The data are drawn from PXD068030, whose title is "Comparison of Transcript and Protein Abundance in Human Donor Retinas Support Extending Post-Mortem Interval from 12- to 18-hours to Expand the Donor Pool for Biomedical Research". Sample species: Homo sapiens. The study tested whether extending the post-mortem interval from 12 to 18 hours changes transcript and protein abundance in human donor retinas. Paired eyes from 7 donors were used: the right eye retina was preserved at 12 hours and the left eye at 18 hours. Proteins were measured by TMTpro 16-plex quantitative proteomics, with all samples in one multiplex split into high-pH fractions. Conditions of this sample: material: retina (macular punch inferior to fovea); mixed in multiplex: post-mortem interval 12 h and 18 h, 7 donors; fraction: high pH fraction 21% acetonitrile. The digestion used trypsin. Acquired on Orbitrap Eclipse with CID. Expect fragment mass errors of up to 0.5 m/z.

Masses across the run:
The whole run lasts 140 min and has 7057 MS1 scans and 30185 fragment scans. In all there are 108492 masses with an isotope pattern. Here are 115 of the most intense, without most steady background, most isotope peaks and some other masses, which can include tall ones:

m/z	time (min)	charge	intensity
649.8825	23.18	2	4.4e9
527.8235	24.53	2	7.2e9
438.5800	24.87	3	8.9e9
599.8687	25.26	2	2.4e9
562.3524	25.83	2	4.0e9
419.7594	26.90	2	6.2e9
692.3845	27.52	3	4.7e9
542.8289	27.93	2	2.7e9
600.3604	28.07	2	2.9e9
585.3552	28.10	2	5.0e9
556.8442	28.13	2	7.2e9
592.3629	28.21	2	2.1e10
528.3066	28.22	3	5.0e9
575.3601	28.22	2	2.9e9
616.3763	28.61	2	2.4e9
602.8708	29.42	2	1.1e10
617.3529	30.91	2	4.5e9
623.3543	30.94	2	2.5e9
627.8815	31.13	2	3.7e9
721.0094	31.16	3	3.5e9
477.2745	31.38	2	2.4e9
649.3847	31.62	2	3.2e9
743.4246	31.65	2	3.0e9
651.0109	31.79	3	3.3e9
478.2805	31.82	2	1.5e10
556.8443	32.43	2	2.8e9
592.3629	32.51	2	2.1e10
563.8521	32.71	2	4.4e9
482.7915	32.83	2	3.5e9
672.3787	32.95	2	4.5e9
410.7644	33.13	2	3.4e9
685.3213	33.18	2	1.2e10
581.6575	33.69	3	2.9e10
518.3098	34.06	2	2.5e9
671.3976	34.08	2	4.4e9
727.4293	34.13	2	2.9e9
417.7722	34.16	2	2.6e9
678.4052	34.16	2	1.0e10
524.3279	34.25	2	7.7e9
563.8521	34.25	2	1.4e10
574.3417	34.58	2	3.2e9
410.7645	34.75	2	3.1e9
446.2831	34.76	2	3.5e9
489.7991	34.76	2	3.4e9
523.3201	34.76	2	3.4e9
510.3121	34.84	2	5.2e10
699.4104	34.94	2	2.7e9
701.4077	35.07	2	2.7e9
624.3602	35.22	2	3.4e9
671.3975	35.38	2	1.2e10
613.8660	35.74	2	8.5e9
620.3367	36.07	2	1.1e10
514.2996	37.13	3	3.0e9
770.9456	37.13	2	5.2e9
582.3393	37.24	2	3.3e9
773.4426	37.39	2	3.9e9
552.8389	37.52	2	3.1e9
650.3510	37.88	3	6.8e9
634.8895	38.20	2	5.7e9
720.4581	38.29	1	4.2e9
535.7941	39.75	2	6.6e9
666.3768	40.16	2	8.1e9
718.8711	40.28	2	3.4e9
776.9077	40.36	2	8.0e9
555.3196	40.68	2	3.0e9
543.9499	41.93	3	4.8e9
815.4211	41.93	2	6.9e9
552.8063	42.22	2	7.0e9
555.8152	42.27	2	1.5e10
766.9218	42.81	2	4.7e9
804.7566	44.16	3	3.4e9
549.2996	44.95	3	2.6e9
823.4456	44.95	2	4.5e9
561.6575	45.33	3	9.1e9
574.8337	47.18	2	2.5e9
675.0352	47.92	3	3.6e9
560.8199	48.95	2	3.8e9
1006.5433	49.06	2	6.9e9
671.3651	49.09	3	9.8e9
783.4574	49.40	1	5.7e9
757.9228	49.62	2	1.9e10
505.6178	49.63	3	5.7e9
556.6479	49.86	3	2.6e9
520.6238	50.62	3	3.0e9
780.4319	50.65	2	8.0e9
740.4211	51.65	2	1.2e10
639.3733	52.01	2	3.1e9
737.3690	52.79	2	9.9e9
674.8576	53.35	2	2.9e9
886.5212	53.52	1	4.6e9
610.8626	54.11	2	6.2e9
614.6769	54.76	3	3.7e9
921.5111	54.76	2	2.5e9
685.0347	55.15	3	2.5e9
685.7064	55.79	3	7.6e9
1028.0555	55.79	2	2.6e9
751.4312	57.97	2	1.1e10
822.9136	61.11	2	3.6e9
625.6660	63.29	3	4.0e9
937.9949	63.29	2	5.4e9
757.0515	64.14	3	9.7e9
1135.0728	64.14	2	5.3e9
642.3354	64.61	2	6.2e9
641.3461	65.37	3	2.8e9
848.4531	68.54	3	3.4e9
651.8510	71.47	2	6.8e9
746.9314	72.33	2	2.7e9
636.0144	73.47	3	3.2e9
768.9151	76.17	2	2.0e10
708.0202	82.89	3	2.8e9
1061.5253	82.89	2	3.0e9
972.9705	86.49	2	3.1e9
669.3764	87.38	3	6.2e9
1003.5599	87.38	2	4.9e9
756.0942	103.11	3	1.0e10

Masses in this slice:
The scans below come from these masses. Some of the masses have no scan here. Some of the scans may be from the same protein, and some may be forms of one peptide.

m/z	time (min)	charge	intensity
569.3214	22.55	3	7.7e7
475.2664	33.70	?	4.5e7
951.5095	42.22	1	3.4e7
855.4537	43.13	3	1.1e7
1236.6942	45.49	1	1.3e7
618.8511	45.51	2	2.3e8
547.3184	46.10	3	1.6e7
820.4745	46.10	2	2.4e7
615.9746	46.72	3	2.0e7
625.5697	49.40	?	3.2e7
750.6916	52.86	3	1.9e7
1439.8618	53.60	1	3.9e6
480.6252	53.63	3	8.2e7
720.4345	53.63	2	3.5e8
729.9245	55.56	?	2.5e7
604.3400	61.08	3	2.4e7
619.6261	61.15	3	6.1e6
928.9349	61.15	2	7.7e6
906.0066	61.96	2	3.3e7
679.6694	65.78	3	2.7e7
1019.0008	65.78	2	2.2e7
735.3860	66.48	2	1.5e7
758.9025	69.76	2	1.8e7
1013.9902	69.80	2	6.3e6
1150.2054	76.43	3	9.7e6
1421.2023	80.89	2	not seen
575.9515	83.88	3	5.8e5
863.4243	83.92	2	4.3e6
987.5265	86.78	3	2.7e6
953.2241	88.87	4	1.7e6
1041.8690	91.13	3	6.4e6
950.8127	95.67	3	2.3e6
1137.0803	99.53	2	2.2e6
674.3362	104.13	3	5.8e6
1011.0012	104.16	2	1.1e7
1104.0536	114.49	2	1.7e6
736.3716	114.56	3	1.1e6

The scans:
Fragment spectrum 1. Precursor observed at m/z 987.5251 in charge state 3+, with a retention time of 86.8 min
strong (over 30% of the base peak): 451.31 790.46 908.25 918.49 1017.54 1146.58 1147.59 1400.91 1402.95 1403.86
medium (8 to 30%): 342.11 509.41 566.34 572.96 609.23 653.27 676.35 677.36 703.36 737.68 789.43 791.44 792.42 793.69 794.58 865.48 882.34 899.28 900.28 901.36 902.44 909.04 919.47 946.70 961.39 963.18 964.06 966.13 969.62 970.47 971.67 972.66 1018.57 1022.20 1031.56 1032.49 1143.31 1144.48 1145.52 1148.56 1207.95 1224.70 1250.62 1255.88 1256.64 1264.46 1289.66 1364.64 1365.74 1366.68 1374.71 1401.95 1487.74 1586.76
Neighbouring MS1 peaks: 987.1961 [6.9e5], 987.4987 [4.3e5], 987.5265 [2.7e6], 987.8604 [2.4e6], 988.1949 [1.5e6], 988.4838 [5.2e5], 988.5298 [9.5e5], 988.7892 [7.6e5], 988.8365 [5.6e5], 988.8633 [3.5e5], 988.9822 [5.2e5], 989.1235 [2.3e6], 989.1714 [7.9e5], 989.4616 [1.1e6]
Peak identities: 451.31 is y1, 566.34 is y2, 572.96 is y7^2, 676.35 is b3, 703.36 is y3, 737.68 is y10^2, 789.43 is b4, 790.46 is y4, 791.44 is y4 iso1, 908.25 is y13^2, 918.49 is y5 or b5, 972.66 is y14^2, 1017.54 is b6, 1018.57 is b6 iso1, 1022.20 is y15^2 or b15^2, 1031.56 is y6, 1032.49 is y6 iso1, 1143.31 is y17^2, 1146.58 is b7, 1147.59 is b7 iso1, 1207.95 is y18^2, 1264.46 is y19^2, 1374.71 is y9, 1487.74 is b10, 1586.76 is b11
Top hit: [TMTpro]-ELELEVEPEDVTELLQSHDK[TMTpro]
ID confidence: 99%
Lower-ranked matches: none
From: Tigger transposable element-derived protein 1 (TIGD1, Q96MW7)

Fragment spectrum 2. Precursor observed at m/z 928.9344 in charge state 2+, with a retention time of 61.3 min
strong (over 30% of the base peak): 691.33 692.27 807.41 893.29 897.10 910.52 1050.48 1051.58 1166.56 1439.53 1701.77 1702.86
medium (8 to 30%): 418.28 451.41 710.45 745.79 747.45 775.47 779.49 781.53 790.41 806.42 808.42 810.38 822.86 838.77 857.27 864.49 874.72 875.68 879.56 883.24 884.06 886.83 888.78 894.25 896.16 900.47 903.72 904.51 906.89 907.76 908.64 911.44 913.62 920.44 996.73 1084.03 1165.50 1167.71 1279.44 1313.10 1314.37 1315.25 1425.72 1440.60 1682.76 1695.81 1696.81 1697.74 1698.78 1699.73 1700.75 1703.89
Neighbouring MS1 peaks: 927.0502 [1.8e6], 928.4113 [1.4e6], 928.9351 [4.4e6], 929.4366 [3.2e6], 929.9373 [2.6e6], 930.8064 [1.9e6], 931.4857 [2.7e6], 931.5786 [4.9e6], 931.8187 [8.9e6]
Peak identities: 418.28 is b1, 691.33 is y5, 692.27 is y5 iso1, 779.49 is a4, 790.41 is b4-NH3, 806.42 is y6, 807.41 is b4, 808.42 is b4 iso1, 1050.48 is y8, 1165.50 is y9, 1166.56 is b7, 1167.71 is b7 iso1, 1279.44 is y10, 1425.72 is b9, 1439.53 is y11, 1440.60 is y11 iso1, 1682.76 is b11
Top hit: [TMTpro]-LC[Carbamidomethyl]NDLMN[Deamidated]C[Carbamidomethyl]VQER
ID confidence: 99%
Lower-ranked matches: none
From: Protein kinase C and casein kinase substrate in neurons protein 1 (PACSIN1, Q9BY11)

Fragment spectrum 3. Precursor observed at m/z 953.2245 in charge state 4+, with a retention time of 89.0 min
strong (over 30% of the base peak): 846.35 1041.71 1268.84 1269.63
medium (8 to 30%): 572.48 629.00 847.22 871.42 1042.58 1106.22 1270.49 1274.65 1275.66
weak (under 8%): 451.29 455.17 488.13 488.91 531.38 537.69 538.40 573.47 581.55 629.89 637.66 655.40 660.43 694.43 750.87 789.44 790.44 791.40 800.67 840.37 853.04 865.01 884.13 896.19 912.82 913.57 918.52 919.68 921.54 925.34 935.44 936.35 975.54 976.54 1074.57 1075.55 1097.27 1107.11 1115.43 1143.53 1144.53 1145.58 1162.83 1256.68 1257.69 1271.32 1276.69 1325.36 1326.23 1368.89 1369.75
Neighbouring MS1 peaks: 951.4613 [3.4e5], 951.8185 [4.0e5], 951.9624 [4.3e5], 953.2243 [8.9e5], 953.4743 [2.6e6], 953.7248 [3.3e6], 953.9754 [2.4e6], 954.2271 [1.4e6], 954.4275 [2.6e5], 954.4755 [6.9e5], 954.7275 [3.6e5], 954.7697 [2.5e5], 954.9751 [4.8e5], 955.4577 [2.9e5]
Peak identities: 531.38 is b2, 660.43 is b3, 789.44 is b4, 790.44 is b4 iso1, 846.35 is y24^3, 918.52 is b5, 919.68 is b5 iso1, 975.54 is b6, 976.54 is b6 iso1, 1041.71 is y20^2, 1074.57 is b7, 1075.55 is b7 iso1, 1106.22 is y21^2, 1256.68 is b9-H2O, 1257.69 is b9-H2O iso1, 1268.84 is y24^2, 1274.65 is b9, 1275.66 is b9 iso1
Top hit: [TMTpro]-LLEEEGVSLPDLEPAPLDSLC[Carbamidomethyl]SGASAEEPTSHR
ID confidence: 90%
Lower-ranked matches: none
From: Cytosolic iron-sulfur assembly component 3 (CIAO3, Q9H6Q4)

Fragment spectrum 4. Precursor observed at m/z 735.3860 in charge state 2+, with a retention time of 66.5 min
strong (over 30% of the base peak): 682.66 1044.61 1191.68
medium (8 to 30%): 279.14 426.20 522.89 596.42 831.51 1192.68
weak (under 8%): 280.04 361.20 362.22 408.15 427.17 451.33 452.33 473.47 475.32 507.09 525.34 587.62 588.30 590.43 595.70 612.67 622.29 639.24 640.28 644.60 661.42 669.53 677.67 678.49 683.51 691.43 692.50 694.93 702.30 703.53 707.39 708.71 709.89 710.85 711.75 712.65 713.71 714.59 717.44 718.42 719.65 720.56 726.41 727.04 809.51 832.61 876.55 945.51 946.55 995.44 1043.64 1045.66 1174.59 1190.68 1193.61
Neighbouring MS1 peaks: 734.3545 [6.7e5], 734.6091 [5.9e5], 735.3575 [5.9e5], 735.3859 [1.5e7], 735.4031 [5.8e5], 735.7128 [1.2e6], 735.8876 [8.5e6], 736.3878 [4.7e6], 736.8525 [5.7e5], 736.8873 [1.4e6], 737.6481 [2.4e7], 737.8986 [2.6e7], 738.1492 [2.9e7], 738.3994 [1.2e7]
Peak identities: 279.14 is y2, 408.15 is y3-H2O, 426.20 is y3, 427.17 is y3 iso1, 525.34 is y4, 622.29 is y5-NH3, 639.24 is y5, 640.28 is y5 iso1, 661.42 is b4, 718.42 is b5, 831.51 is b6, 832.61 is b6 iso1, 945.51 is b7, 946.55 is b7 iso1, 995.44 is y9, 1044.61 is b8, 1045.66 is b8 iso1, 1191.68 is b9, 1192.68 is b9 iso1
Top hit: [TMTpro]-AVDAGLNVM[Oxidation]PY
ID confidence: 99%
Lower-ranked matches: none
From: Cytoplasmic aconitate hydratase (ACO1, P21399)

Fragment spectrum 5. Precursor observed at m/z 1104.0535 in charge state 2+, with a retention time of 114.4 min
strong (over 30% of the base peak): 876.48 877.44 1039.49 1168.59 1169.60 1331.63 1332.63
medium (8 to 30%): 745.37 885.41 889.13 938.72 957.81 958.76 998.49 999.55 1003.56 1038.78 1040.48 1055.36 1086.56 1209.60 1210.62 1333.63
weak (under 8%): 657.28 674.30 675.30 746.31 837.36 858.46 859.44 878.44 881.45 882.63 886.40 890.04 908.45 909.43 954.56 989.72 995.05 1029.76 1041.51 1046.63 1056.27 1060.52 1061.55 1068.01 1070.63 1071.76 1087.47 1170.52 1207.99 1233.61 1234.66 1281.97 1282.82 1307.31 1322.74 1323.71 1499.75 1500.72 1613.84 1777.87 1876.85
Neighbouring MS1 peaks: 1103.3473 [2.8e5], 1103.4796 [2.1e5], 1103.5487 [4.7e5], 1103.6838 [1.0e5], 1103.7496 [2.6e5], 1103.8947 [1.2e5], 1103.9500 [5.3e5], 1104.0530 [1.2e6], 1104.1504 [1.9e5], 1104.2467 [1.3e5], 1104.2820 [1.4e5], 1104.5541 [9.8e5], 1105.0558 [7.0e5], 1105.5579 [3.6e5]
Peak identities: 858.46 is y8-H2O, 859.44 is y8-NH3, 876.48 is y8, 877.44 is y8 iso1, 885.41 is b5, 886.40 is b5 iso1, 998.49 is b6, 999.55 is b6 iso1, 1039.49 is y9, 1040.48 is y9 iso1, 1070.63 is b8-H3PO4, 1168.59 is b8, 1169.60 is b8 iso1, 1209.60 is y11, 1233.61 is b9-H3PO4, 1234.66 is b9-H3PO4 iso1, 1322.74 is y12, 1323.71 is y12 iso1, 1331.63 is b9, 1332.63 is b9 iso1, 1499.75 is b11, 1613.84 is b12, 1777.87 is b14-H3PO4
Top hit: [TMTpro]-LDS[Phospho]GQLGLYPANYVEAI
ID confidence: 90%
Lower-ranked matches: none
From: Protein kinase C and casein kinase substrate in neurons protein 1 (PACSIN1, Q9BY11)

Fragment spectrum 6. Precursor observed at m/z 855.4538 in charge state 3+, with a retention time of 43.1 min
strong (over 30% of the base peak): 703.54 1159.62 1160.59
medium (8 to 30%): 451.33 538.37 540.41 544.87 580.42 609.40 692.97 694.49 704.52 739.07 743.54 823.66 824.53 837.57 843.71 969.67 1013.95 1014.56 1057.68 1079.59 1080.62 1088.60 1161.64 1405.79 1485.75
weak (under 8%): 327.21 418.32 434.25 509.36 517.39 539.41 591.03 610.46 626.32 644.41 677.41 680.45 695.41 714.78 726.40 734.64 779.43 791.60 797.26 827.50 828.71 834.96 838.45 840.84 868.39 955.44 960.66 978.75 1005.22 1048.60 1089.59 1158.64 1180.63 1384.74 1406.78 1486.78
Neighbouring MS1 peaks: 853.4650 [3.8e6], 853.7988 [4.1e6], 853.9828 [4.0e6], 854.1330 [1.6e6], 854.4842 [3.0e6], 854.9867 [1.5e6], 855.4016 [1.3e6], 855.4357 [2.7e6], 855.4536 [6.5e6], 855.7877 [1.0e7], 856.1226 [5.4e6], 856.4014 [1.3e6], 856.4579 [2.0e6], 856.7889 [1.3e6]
Peak identities: 434.25 is b1, 451.33 is y1, 538.37 is y2, 539.41 is y2 iso1, 540.41 is y9^2, 544.87 is b8^2, 580.42 is b9^2, 591.03 is y10^2, 609.40 is y3, 610.46 is y3 iso1, 644.41 is b3, 680.45 is y4, 692.97 is b12^2, 694.49 is y13-H2O^2, 703.54 is y13^2, 739.07 is y14^2, 743.54 is b13^2, 824.53 is y6, 969.67 is b19-H2O^2, 1013.95 is b20^2, 1048.60 is b21-H2O^2, 1057.68 is b21^2, 1079.59 is y9, 1080.62 is y9 iso1, 1088.60 is b8, 1089.59 is b8 iso1, 1159.62 is b9, 1160.59 is b9 iso1, 1180.63 is y10, 1384.74 is b12, 1405.79 is y13, 1406.78 is y13 iso1, 1485.75 is b13, 1486.78 is b13 iso1
Top hit: [TMTpro]-EPLSNDGAAPGATPASGSAASK[TMTpro]
ID confidence: 99%
Lower-ranked matches: none
From: Vacuolar protein sorting-associated protein 11 homolog (VPS11, Q9H270)

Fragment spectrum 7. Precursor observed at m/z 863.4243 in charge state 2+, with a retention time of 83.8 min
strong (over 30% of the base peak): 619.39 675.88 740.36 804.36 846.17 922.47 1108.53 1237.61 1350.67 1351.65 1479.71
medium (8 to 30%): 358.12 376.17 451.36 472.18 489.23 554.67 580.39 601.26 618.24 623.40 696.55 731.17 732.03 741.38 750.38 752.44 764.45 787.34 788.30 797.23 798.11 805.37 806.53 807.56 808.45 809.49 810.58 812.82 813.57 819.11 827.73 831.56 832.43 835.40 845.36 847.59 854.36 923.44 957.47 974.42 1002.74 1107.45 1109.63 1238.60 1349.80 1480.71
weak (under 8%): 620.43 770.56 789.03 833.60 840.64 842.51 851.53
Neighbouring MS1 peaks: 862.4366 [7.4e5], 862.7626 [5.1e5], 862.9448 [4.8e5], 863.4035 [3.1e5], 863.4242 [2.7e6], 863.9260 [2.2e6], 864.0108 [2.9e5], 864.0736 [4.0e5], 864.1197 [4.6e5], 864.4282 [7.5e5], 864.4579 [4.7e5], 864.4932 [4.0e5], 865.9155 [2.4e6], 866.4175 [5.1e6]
Peak identities: 358.12 is y3-H2O, 376.17 is y3, 472.18 is y4-NH3, 489.23 is y4, 601.26 is y5-NH3, 618.24 is y5, 623.40 is b3, 752.44 is b4, 787.34 is y6-NH3, 804.36 is y6, 805.37 is y6 iso1, 854.36 is precursor-H2O^2, 922.47 is b6, 923.44 is b6 iso1, 957.47 is y8-NH3, 974.42 is y8, 1108.53 is b7, 1109.63 is b7 iso1, 1237.61 is b8, 1238.60 is b8 iso1, 1350.67 is b9, 1351.65 is b9 iso1, 1479.71 is b10, 1480.71 is b10 iso1
Top hit: [TMTpro]-GFNEGLWEIENN
ID confidence: 99%
Lower-ranked matches: none
From: Hepatoma-derived growth factor-related protein 3 (HDGFL3, Q9Y3E1)

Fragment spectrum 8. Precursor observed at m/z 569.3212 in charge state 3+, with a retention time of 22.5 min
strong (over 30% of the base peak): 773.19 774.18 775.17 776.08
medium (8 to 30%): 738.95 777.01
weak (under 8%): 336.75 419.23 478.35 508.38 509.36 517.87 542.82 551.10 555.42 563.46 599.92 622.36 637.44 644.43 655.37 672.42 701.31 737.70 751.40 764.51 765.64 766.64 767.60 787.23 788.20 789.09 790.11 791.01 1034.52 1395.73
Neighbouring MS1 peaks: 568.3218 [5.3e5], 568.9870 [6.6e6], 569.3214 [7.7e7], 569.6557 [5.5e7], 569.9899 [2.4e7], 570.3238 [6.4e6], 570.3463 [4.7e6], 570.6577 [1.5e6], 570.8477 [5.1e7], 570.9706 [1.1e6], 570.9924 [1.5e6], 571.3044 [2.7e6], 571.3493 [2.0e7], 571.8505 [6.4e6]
Peak identities: 336.75 is b3^2, 419.23 is b1, 478.35 is b6^2, 508.38 is y2, 517.87 is y7^2, 542.82 is b7^2, 563.46 is precursor-H2O^3, 599.92 is b8^2, 622.36 is y3, 655.37 is b3-NH3, 672.42 is b3, 1034.52 is y7
Top hit: [TMTpro]-NPRPGEENGK[TMTpro]
ID confidence: 90%
Lower-ranked matches: none
From: Guanylate kinase (GUK1, Q16774)

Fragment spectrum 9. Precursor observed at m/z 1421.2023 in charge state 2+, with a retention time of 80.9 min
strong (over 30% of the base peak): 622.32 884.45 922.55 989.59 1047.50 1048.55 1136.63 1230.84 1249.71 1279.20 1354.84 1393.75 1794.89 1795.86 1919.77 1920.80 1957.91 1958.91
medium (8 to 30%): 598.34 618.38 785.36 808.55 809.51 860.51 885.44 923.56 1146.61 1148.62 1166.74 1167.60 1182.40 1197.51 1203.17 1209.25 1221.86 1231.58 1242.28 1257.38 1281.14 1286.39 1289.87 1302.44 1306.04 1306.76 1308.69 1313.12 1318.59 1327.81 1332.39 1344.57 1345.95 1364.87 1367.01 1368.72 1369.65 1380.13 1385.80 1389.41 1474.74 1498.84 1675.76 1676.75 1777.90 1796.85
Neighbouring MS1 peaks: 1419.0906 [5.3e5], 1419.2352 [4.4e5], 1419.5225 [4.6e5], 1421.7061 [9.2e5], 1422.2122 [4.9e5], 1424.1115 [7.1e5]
Peak identities: 598.34 is y2, 622.32 is b3, 785.36 is b4, 808.55 is y4, 809.51 is y4 iso1, 884.45 is b5, 885.44 is b5 iso1, 922.55 is y5, 923.56 is y5 iso1, 1047.50 is b6, 1048.55 is b6 iso1, 1148.62 is y7-H2O, 1166.74 is y7, 1231.58 is b8, 1344.57 is b9, 1368.72 is y9, 1369.65 is y9 iso1, 1675.76 is b12, 1676.75 is b12 iso1, 1777.90 is y13-NH3, 1794.89 is y13, 1795.86 is y13 iso1, 1919.77 is b14, 1920.80 is b14 iso1, 1957.91 is y14
Top hit: [TMTpro]-DSDYVYPSLESDEDNPIFK[TMTpro]
ID confidence: 99%
Lower-ranked matches: none
From: Lysine-specific demethylase PHF2 (PHF2, O75151)

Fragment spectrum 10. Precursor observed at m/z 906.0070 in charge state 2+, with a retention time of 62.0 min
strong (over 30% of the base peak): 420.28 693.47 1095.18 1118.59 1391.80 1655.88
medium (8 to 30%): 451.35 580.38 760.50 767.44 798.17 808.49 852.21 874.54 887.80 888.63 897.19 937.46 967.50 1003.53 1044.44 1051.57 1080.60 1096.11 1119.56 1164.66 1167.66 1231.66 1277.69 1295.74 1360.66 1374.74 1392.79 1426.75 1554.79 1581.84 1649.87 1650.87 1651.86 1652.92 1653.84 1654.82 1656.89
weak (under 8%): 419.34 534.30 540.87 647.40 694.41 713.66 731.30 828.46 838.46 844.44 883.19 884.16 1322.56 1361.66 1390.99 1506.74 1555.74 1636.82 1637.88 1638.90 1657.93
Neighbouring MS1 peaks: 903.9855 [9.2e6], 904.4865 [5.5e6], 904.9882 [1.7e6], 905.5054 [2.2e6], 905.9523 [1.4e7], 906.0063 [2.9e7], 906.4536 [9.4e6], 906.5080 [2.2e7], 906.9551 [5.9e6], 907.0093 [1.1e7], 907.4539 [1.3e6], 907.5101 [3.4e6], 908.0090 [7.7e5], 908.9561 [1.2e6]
Peak identities: 419.34 is b1, 451.35 is y1, 534.30 is b2, 580.38 is y2, 647.40 is b3, 693.47 is y3, 694.41 is y3 iso1, 760.50 is b4, 808.49 is y4, 874.54 is b5, 897.19 is precursor-H2O^2, 937.46 is y5, 1003.53 is b6, 1051.57 is y6, 1118.59 is b7, 1119.56 is b7 iso1, 1164.66 is y7, 1231.66 is b8, 1277.69 is y8, 1360.66 is b9, 1361.66 is b9 iso1, 1374.74 is y9-H2O, 1392.79 is y9
Top hit: [TMTpro]-NN[Deamidated]LLNEDLEK[TMTpro]
ID confidence: 70%
Lower-ranked matches: [TMTpro]-N[Deamidated]NLLNEDLEK[TMTpro] (confidence 30%)
From: Protein kinase C and casein kinase substrate in neurons protein 1 (PACSIN1, Q9BY11)

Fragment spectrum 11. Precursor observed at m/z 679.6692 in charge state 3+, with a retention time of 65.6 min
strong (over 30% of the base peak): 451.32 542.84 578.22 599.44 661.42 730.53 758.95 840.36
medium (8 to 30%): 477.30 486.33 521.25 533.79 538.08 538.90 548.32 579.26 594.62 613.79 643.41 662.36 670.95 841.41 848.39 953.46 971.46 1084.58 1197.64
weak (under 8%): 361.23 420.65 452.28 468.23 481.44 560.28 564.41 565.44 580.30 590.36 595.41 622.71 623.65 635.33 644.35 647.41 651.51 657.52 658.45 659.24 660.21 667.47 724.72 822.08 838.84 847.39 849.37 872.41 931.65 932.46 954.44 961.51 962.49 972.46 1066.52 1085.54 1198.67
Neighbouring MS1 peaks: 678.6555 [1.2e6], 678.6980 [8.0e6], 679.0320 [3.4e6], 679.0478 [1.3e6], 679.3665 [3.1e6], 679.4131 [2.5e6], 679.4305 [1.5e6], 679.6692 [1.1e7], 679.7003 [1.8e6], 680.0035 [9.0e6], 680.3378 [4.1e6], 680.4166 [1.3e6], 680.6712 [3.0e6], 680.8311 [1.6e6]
Peak identities: 361.23 is y3, 420.65 is y7^2, 477.30 is y8^2, 486.33 is b6^2, 521.25 is y4, 533.79 is y9^2 or b7-H2O^2, 542.84 is b7^2, 560.28 is y5-H2O, 578.22 is y5, 579.26 is y5 iso1, 590.36 is b8-H2O^2, 599.44 is b8^2, 730.53 is b10^2, 758.95 is b11^2, 840.36 is y7, 841.41 is y7 iso1, 872.41 is b5, 953.46 is y8, 971.46 is b6, 972.46 is b6 iso1, 1084.58 is b7, 1085.54 is b7 iso1, 1197.64 is b8, 1198.67 is b8 iso1
Top hit: [TMTpro]-YSN[Deamidated]SDVIIYVGC[Carbamidomethyl]GER
ID confidence: 90%
Lower-ranked matches: none
From: V-type proton ATPase catalytic subunit A (ATP6V1A, P38606)

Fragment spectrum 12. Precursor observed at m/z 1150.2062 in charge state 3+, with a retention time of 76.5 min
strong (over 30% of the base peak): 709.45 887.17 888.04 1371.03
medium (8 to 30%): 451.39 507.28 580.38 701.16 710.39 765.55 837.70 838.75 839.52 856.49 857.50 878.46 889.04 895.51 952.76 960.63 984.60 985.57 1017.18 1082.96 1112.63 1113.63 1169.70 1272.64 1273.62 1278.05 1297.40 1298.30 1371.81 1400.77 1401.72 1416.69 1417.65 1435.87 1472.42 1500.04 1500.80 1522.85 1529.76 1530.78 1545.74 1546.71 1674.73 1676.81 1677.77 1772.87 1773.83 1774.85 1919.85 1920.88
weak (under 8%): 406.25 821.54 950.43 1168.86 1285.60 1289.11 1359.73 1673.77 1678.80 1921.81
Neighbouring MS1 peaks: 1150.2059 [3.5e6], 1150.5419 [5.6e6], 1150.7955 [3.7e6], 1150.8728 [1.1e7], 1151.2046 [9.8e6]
Peak identities: 406.25 is b1, 451.39 is y1, 507.28 is b2, 580.38 is y2, 701.16 is y8^2, 709.45 is y3, 710.39 is y3 iso1, 765.55 is y9^2, 837.70 is b11^2, 839.52 is y4-NH3, 856.49 is y4, 857.50 is y4 iso1, 887.17 is b12^2, 895.51 is b5, 952.76 is y12^2, 960.63 is b13^2, 984.60 is y5, 985.57 is y5 iso1, 1017.18 is y13^2, 1082.96 is y14^2, 1112.63 is y6, 1113.63 is y6 iso1, 1168.86 is b16^2, 1272.64 is y7, 1273.62 is y7 iso1, 1278.05 is y17^2, 1285.60 is b8, 1297.40 is b18^2, 1371.03 is b19^2, 1400.77 is y8, 1401.72 is y8 iso1, 1416.69 is b9, 1417.65 is b9 iso1, 1500.04 is b21^2, 1529.76 is y9, 1545.74 is b10, 1546.71 is b10 iso1, 1673.77 is b11, 1676.81 is y10, 1772.87 is b12, 1773.83 is b12 iso1, 1919.85 is b13, 1920.88 is b13 iso1
Top hit: [TMTpro]-TTPQYM[Oxidation]ENMEQVFEQC[Carbamidomethyl]QQFEEK[TMTpro]
ID confidence: 95%
Lower-ranked matches: none
From: Protein kinase C and casein kinase substrate in neurons protein 1 (PACSIN1, Q9BY11)

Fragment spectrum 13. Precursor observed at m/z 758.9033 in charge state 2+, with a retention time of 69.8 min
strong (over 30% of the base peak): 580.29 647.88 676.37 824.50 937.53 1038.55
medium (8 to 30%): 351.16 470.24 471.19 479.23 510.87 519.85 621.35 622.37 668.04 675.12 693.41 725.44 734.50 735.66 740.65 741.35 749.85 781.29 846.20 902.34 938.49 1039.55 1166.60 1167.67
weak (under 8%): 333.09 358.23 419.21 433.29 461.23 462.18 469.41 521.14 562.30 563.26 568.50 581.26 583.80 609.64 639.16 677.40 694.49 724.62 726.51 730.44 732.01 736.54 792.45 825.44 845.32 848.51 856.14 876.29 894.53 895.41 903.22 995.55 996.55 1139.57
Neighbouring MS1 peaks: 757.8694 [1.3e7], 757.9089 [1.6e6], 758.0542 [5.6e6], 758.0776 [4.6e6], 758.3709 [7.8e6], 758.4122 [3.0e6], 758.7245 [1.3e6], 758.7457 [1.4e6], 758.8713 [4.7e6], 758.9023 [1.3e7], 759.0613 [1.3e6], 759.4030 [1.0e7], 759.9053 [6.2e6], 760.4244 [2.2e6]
Peak identities: 333.09 is y3-H2O, 351.16 is y3, 433.29 is b1, 461.23 is y4-H2O, 479.23 is y4, 580.29 is y5, 581.26 is y5 iso1, 676.37 is y6-NH3, 677.40 is y6-NH3 iso1, 693.41 is y6, 694.49 is y6 iso1, 725.44 is b3, 726.51 is b3 iso1, 749.85 is precursor-H2O^2, 792.45 is y7, 824.50 is b4, 825.44 is b4 iso1, 937.53 is b5, 1038.55 is b6, 1039.55 is b6 iso1, 1166.60 is b7, 1167.67 is b7 iso1
Top hit: [TMTpro]-QEYVLTQQGF
ID confidence: 99%
Lower-ranked matches: none
From: Protein-glutamine gamma-glutamyltransferase 2 (TGM2, P21980)

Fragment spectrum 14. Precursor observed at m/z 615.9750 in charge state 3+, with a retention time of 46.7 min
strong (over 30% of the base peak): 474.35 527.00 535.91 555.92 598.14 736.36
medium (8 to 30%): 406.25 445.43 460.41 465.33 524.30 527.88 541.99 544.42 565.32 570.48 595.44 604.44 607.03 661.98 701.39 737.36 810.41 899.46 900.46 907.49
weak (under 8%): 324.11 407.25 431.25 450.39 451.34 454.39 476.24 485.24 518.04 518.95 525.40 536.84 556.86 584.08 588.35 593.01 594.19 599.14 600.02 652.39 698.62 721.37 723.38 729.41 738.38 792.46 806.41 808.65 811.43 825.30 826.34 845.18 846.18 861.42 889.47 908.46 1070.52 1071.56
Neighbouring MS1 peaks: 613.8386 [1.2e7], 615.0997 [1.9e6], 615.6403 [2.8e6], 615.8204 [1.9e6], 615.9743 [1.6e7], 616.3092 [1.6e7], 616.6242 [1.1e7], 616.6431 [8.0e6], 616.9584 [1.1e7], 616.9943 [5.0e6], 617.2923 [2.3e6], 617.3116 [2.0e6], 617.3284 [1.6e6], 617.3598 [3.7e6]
Peak identities: 450.39 is y7^2, 465.33 is b6-H2O^2, 474.35 is b6^2, 518.95 is y8^2, 524.30 is y4, 555.92 is b7^2, 595.44 is b8-H2O^2, 598.14 is y10^2, 604.44 is b8^2, 652.39 is b3, 661.98 is b9^2, 723.38 is b4, 736.36 is y6, 737.36 is y6 iso1, 792.46 is b5-H2O, 810.41 is b5, 811.43 is b5 iso1, 899.46 is y7, 900.46 is y7 iso1
Top hit: [TMTpro]-AFEASHYPDVYSR
ID confidence: 99%
Lower-ranked matches: none
From: Retina and anterior neural fold homeobox protein 2 (RAX2, Q96IS3)

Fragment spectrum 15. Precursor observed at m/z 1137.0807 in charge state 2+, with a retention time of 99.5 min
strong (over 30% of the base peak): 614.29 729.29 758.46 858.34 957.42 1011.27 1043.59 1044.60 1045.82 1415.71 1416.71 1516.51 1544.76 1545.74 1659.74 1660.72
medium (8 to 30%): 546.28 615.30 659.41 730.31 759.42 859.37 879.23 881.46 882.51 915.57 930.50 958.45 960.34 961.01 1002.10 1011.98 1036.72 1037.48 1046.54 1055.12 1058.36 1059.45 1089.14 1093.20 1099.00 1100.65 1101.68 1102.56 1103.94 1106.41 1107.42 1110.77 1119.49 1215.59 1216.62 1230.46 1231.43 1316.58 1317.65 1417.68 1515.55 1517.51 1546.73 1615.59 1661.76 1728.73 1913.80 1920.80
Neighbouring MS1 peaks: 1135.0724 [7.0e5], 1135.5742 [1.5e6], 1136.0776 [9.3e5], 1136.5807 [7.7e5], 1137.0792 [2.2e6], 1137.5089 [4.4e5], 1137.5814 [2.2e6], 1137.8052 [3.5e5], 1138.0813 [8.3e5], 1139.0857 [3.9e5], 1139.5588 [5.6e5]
Peak identities: 546.28 is b2, 614.29 is y5, 615.30 is y5 iso1, 659.41 is b3, 729.29 is y6, 730.31 is y6 iso1, 758.46 is b4, 759.42 is b4 iso1, 858.34 is y7, 859.37 is y7 iso1, 930.50 is b6, 957.42 is y8, 958.45 is y8 iso1, 1043.59 is b7, 1044.60 is b7 iso1, 1058.36 is y9, 1100.65 is b8, 1215.59 is b9, 1216.62 is b9 iso1, 1230.46 is y11, 1316.58 is b10, 1317.65 is b10 iso1, 1415.71 is b11, 1515.55 is y14, 1516.51 is y14 iso1, 1544.76 is b12, 1659.74 is b13
Top hit: [TMTpro]-QILVGDIGDTVEDPYTSF
ID confidence: 99%
Lower-ranked matches: none
From: Cofilin-2 (CFL2, Q9Y281)

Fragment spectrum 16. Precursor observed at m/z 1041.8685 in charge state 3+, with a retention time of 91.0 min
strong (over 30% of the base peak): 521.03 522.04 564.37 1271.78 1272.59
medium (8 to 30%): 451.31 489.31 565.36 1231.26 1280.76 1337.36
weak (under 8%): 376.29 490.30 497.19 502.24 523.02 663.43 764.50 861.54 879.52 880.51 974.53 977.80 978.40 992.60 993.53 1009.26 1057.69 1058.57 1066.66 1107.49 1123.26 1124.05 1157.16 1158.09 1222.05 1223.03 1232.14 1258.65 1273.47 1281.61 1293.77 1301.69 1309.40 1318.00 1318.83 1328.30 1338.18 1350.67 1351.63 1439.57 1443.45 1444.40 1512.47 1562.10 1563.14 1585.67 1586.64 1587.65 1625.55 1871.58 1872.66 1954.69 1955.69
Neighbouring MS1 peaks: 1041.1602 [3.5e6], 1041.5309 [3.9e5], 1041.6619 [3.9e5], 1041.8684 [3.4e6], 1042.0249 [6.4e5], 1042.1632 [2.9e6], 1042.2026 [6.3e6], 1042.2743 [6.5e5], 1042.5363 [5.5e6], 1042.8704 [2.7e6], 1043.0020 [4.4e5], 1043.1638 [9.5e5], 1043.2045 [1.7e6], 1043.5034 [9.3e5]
Peak identities: 376.29 is b1, 451.31 is y1, 489.31 is b2, 490.30 is b2 iso1, 564.37 is y2, 565.36 is y2 iso1, 663.43 is y3, 764.50 is y4, 861.54 is y5-H2O, 879.52 is y5, 880.51 is y5 iso1, 974.53 is y6-H2O, 992.60 is y6, 993.53 is y6 iso1, 1222.05 is b20-H2O^2, 1231.26 is b20^2, 1271.78 is b21-H2O^2, 1280.76 is b21^2, 1318.00 is y21^2, 1328.30 is b22-H2O^2, 1337.36 is b22^2
Top hit: [TMTpro]-AIPPGC[Carbamidomethyl]GDEVEEEDESILDTVIK[TMTpro]
ID confidence: 90%
Lower-ranked matches: none
From: Complexin-1 (CPLX1, O14810)

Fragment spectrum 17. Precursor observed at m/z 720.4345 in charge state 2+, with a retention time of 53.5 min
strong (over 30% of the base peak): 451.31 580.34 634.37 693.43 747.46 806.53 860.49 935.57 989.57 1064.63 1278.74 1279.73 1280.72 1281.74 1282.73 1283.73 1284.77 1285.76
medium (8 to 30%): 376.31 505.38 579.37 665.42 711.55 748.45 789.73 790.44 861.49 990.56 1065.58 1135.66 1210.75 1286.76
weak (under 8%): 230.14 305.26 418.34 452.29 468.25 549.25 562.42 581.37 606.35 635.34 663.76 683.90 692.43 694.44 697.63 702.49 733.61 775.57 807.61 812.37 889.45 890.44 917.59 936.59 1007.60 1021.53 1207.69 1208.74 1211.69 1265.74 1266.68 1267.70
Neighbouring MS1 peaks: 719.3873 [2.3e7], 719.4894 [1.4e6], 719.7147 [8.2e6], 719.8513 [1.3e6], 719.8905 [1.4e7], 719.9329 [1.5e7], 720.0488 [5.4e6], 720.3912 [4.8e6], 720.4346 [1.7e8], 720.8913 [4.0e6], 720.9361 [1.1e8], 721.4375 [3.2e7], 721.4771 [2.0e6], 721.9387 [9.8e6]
Peak identities: 376.31 is b1, 451.31 is y1, 452.29 is y1 iso1, 468.25 is y5^2, 505.38 is b2, 562.42 is y2-H2O, 580.34 is y2, 581.37 is y2 iso1, 606.35 is a3, 634.37 is b3, 635.34 is b3 iso1, 693.43 is y3, 694.44 is y3 iso1, 711.55 is precursor-H2O^2, 747.46 is b4, 748.45 is b4 iso1, 806.53 is y4, 807.61 is y4 iso1, 860.49 is b5, 861.49 is b5 iso1, 917.59 is y5-H2O, 935.57 is y5, 936.59 is y5 iso1, 989.57 is b6, 990.56 is b6 iso1, 1064.63 is y6, 1065.58 is y6 iso1
Top hit: [TMTpro]-AEEILEK[TMTpro]
ID confidence: 90%
Lower-ranked matches: none
From: Large ribosomal subunit protein uL5 (RPL11, P62913) (or a close relative)

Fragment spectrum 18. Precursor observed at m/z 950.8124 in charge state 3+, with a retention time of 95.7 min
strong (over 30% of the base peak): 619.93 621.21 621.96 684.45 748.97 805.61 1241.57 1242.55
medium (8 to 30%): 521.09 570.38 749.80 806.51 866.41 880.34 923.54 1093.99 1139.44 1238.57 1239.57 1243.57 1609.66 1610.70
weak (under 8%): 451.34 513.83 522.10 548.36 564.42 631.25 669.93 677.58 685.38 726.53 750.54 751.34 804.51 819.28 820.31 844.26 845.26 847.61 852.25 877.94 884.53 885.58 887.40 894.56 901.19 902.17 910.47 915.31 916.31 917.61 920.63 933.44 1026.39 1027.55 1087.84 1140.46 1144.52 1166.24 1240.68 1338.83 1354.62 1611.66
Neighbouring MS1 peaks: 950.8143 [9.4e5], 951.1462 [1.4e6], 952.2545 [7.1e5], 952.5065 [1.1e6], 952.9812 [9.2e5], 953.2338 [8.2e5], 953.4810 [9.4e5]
Peak identities: 570.38 is b6^2, 619.93 is b7^2, 621.21 is y11^2, 684.45 is b8^2, 748.97 is b9^2, 805.61 is b10^2, 866.41 is b4, 1026.39 is b5, 1139.44 is b6, 1140.46 is b6 iso1, 1144.52 is y10, 1238.57 is b7, 1239.57 is b7 iso1, 1241.57 is y11, 1242.55 is y11 iso1, 1338.83 is b20^2, 1354.62 is y12, 1609.66 is b10, 1610.70 is b10 iso1
Top hit: [TMTpro]-WM[Oxidation]EVC[Carbamidomethyl]LVEELPPTTELEEGLR
ID confidence: 90%
Lower-ranked matches: none
From: Ras GTPase-activating-like protein IQGAP2 (IQGAP2, Q13576)

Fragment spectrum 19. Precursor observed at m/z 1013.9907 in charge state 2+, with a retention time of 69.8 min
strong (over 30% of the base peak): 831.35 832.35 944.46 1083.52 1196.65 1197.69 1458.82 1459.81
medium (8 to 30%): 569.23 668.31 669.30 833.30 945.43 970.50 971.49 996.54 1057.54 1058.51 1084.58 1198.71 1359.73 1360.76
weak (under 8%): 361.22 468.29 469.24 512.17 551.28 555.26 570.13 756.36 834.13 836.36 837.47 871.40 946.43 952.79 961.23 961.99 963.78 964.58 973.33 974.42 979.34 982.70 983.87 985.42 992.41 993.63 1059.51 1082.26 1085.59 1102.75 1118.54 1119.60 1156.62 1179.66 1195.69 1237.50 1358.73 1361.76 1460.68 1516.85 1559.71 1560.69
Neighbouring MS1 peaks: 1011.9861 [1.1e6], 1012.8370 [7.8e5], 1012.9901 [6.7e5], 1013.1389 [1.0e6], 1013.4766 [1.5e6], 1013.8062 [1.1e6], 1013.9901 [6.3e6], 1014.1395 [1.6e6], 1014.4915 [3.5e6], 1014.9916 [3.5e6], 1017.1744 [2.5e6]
Peak identities: 361.22 is y3, 468.29 is b1, 512.17 is y4, 551.28 is y5-H2O, 555.26 is b2, 569.23 is y5, 570.13 is y5 iso1, 668.31 is y6, 756.36 is b4, 831.35 is y7, 832.35 is y7 iso1, 871.40 is b5, 944.46 is y8, 945.43 is y8 iso1, 970.50 is b6, 971.49 is b6 iso1, 1057.54 is y9, 1058.51 is y9 iso1, 1083.52 is b7, 1084.58 is b7 iso1, 1156.62 is y10, 1179.66 is b8-NH3, 1196.65 is b8, 1197.69 is b8 iso1, 1358.73 is y12, 1359.73 is b9, 1360.76 is b9 iso1, 1458.82 is b10, 1459.81 is b10 iso1, 1559.71 is y14, 1560.69 is y14 iso1
Top hit: [TMTpro]-YSNSDVIIYVGC[Trioxidation]GER
ID confidence: 90%
Lower-ranked matches: none
From: V-type proton ATPase catalytic subunit A (ATP6V1A, P38606)

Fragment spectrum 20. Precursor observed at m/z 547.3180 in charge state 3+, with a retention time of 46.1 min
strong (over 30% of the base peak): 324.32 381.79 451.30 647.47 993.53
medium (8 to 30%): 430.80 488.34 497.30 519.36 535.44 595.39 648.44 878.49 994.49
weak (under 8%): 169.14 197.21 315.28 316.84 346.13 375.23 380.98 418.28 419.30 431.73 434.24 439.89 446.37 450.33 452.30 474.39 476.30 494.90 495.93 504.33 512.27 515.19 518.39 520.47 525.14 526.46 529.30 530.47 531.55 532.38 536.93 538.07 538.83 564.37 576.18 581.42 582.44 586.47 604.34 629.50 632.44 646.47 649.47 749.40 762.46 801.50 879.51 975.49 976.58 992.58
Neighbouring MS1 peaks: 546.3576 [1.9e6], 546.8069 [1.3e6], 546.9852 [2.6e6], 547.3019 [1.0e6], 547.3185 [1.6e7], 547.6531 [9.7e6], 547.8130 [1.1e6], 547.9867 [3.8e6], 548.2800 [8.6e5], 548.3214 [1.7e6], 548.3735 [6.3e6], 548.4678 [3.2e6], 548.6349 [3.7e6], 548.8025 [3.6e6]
Peak identities: 324.32 is y3^2, 375.23 is b4^2, 381.79 is y4^2, 418.28 is b1, 430.80 is b5-H2O^2, 439.89 is b5^2, 446.37 is y5^2, 451.30 is y1, 452.30 is y1 iso1, 519.36 is b2, 595.39 is b8^2, 647.47 is y3, 749.40 is b4, 762.46 is y4, 878.49 is b5, 879.51 is b5 iso1, 992.58 is y6, 993.53 is b6, 994.49 is b6 iso1
Top hit: [TMTpro]-ITETEDPVK[TMTpro]
ID confidence: 99%
Lower-ranked matches: none
From: CTP synthase 2 (CTPS2, Q9NRF8)

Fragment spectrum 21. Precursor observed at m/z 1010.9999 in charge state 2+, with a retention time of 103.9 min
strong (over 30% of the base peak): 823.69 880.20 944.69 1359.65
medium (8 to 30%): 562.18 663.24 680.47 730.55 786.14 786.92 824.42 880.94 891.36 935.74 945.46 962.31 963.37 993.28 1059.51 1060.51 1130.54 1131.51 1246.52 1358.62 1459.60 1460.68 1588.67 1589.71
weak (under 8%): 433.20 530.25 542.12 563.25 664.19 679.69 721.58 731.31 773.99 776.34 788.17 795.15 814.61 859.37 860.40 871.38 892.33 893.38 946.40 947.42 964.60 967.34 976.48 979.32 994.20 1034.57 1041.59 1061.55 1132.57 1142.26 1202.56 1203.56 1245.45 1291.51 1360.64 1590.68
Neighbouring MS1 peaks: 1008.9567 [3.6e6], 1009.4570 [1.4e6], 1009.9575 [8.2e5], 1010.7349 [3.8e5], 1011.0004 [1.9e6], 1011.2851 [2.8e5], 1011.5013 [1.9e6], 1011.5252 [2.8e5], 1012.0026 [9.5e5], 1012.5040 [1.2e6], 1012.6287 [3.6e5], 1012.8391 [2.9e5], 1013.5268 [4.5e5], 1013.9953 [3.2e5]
Peak identities: 433.20 is y4, 562.18 is y5, 663.24 is y6, 664.19 is y6 iso1, 730.55 is b3, 776.34 is y7, 859.37 is b4, 891.36 is y8, 892.33 is y8 iso1, 946.40 is b5, 947.42 is b5 iso1, 962.31 is y9, 963.37 is y9 iso1, 1041.59 is b6-H2O, 1059.51 is b6, 1130.54 is b7, 1131.51 is b7 iso1, 1245.45 is b8, 1291.51 is y12, 1358.62 is b9, 1459.60 is b10, 1588.67 is b11
Top hit: [TMTpro]-YYVESIADLTEGLED
ID confidence: 99%
Lower-ranked matches: none
From: Chronophin (PDXP, Q96GD0) (or a close relative)

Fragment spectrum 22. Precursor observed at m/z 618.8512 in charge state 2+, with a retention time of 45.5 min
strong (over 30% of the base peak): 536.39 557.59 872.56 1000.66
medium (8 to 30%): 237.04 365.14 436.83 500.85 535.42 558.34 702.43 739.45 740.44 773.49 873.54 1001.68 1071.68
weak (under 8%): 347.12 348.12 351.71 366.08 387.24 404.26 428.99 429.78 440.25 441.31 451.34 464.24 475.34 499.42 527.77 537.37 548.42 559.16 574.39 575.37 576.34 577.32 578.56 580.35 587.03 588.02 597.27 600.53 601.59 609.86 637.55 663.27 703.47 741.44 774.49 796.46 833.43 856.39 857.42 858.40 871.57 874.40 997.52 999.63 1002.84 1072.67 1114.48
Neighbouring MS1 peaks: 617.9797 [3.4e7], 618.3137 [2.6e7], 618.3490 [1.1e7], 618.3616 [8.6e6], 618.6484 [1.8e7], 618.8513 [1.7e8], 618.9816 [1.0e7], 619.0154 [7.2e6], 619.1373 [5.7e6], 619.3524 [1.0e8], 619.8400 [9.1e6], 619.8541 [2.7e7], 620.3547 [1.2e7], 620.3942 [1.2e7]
Peak identities: 237.04 is y2, 347.12 is y3-H2O, 348.12 is y3-NH3, 365.14 is y3, 366.08 is y3 iso1, 404.26 is b1, 464.24 is y4, 535.42 is y5, 574.39 is b3, 575.37 is b3 iso1, 609.86 is precursor-H2O^2, 663.27 is y6, 702.43 is b4, 703.47 is b4 iso1, 773.49 is b5, 774.49 is b5 iso1, 833.43 is y8, 872.56 is b6, 873.54 is b6 iso1, 1000.66 is b7, 1001.68 is b7 iso1, 1071.68 is b8, 1072.67 is b8 iso1
Top hit: [TMTpro]-VAVQAVQAM[Oxidation]
ID confidence: 99%
Lower-ranked matches: none
From: Guanylate kinase (GUK1, Q16774)

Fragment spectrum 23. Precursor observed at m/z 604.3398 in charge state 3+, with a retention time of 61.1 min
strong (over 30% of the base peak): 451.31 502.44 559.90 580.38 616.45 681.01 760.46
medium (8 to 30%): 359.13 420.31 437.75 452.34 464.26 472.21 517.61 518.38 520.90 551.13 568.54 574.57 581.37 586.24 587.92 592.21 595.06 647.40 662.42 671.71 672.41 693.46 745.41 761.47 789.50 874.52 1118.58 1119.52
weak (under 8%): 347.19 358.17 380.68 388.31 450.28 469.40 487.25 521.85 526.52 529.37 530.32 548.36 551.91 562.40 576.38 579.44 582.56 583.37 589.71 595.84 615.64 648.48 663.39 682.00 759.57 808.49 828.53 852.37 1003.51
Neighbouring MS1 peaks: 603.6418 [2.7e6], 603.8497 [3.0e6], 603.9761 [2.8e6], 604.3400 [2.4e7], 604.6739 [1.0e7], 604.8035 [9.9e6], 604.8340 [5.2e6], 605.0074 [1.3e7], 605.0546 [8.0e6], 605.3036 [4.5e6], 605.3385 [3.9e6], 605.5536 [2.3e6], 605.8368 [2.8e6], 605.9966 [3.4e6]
Peak identities: 347.19 is y3^2, 420.31 is b1, 437.75 is b5^2, 451.31 is y1, 452.34 is y1 iso1, 469.40 is y5^2, 502.44 is b6^2, 526.52 is y6^2, 559.90 is b7^2, 562.40 is y2-H2O, 580.38 is y2, 581.37 is y2 iso1, 616.45 is b8^2, 647.40 is b3, 648.48 is b3 iso1, 681.01 is b9^2, 693.46 is y3, 760.46 is b4, 761.47 is b4 iso1, 808.49 is y4, 874.52 is b5, 1003.51 is b6, 1118.58 is b7, 1119.52 is b7 iso1
Top hit: [TMTpro]-N[Deamidated]NLLNEDLEK[TMTpro]
ID confidence: 75%
Lower-ranked matches: [TMTpro]-NN[Deamidated]LLNEDLEK[TMTpro] (confidence 25%)
From: Protein kinase C and casein kinase substrate in neurons protein 1 (PACSIN1, Q9BY11)

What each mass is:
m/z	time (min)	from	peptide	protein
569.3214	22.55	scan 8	[TMTpro]-NPRPGEENGK[TMTpro]	GUK1
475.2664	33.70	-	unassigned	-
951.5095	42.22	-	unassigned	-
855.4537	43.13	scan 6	[TMTpro]-EPLSNDGAAPGATPASGSAASK[TMTpro]	VPS11
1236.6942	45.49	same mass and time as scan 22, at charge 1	[TMTpro]-VAVQAVQAM[Oxidation]	GUK1
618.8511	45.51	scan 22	[TMTpro]-VAVQAVQAM[Oxidation]	GUK1
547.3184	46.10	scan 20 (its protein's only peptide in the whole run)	[TMTpro]-ITETEDPVK[TMTpro]	CTPS2 (rests on one peptide)
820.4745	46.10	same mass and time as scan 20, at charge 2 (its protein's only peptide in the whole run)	[TMTpro]-ITETEDPVK[TMTpro]	CTPS2 (rests on one peptide)
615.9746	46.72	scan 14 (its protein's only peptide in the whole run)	[TMTpro]-AFEASHYPDVYSR	RAX2 (rests on one peptide)
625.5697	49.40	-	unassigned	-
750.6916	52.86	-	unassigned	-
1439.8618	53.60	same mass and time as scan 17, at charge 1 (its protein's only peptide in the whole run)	[TMTpro]-AEEILEK[TMTpro]	RPL11 (or a close relative) (rests on one peptide)
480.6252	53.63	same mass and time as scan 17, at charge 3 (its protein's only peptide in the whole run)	[TMTpro]-AEEILEK[TMTpro]	RPL11 (or a close relative) (rests on one peptide)
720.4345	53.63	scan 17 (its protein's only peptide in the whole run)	[TMTpro]-AEEILEK[TMTpro]	RPL11 (or a close relative) (rests on one peptide)
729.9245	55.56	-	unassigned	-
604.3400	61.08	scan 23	[TMTpro]-N[Deamidated]NLLNEDLEK[TMTpro] (site uncertain)	PACSIN1
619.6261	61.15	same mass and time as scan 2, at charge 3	[TMTpro]-LC[Carbamidomethyl]NDLMN[Deamidated]C[Carbamidomethyl]VQER	PACSIN1
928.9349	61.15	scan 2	[TMTpro]-LC[Carbamidomethyl]NDLMN[Deamidated]C[Carbamidomethyl]VQER	PACSIN1
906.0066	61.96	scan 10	[TMTpro]-NN[Deamidated]LLNEDLEK[TMTpro] (site uncertain)	PACSIN1
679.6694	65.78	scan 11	[TMTpro]-YSN[Deamidated]SDVIIYVGC[Carbamidomethyl]GER	ATP6V1A
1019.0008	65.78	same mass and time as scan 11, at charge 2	[TMTpro]-YSN[Deamidated]SDVIIYVGC[Carbamidomethyl]GER	ATP6V1A
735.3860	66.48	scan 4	[TMTpro]-AVDAGLNVM[Oxidation]PY	ACO1
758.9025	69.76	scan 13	[TMTpro]-QEYVLTQQGF	TGM2
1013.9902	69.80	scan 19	[TMTpro]-YSNSDVIIYVGC[Trioxidation]GER	ATP6V1A
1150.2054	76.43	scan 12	[TMTpro]-TTPQYM[Oxidation]ENMEQVFEQC[Carbamidomethyl]QQFEEK[TMTpro]	PACSIN1
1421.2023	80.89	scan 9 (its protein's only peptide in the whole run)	[TMTpro]-DSDYVYPSLESDEDNPIFK[TMTpro]	PHF2 (rests on one peptide)
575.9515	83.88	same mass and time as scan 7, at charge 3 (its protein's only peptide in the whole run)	[TMTpro]-GFNEGLWEIENN	HDGFL3 (rests on one peptide)
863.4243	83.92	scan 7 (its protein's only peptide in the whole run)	[TMTpro]-GFNEGLWEIENN	HDGFL3 (rests on one peptide)
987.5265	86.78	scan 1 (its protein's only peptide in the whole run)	[TMTpro]-ELELEVEPEDVTELLQSHDK[TMTpro]	TIGD1 (rests on one peptide)
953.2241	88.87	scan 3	[TMTpro]-LLEEEGVSLPDLEPAPLDSLC[Carbamidomethyl]SGASAEEPTSHR	CIAO3
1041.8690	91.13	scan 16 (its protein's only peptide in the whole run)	[TMTpro]-AIPPGC[Carbamidomethyl]GDEVEEEDESILDTVIK[TMTpro]	CPLX1 (rests on one peptide)
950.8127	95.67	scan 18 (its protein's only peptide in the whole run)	[TMTpro]-WM[Oxidation]EVC[Carbamidomethyl]LVEELPPTTELEEGLR	IQGAP2 (rests on one peptide)
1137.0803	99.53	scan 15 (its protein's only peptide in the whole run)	[TMTpro]-QILVGDIGDTVEDPYTSF	CFL2 (rests on one peptide)
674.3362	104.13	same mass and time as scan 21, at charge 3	[TMTpro]-YYVESIADLTEGLED	PDXP (or a close relative)
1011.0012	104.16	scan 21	[TMTpro]-YYVESIADLTEGLED	PDXP (or a close relative)
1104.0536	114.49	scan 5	[TMTpro]-LDS[Phospho]GQLGLYPANYVEAI	PACSIN1
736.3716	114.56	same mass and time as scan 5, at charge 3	[TMTpro]-LDS[Phospho]GQLGLYPANYVEAI	PACSIN1

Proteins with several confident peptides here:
- Scans 2, 5, 10, 12 and 23: 4 peptides of Protein kinase C and casein kinase substrate in neurons protein 1 (PACSIN1, Q9BY11). These scans cover residues 38-49, 103-112, 219-240 and 428-444 of its 444 residues.
- Scans 8 and 22: 2 peptides of Guanylate kinase (GUK1, Q16774). These scans cover residues 42-51 and 86-94 of its 197 residues.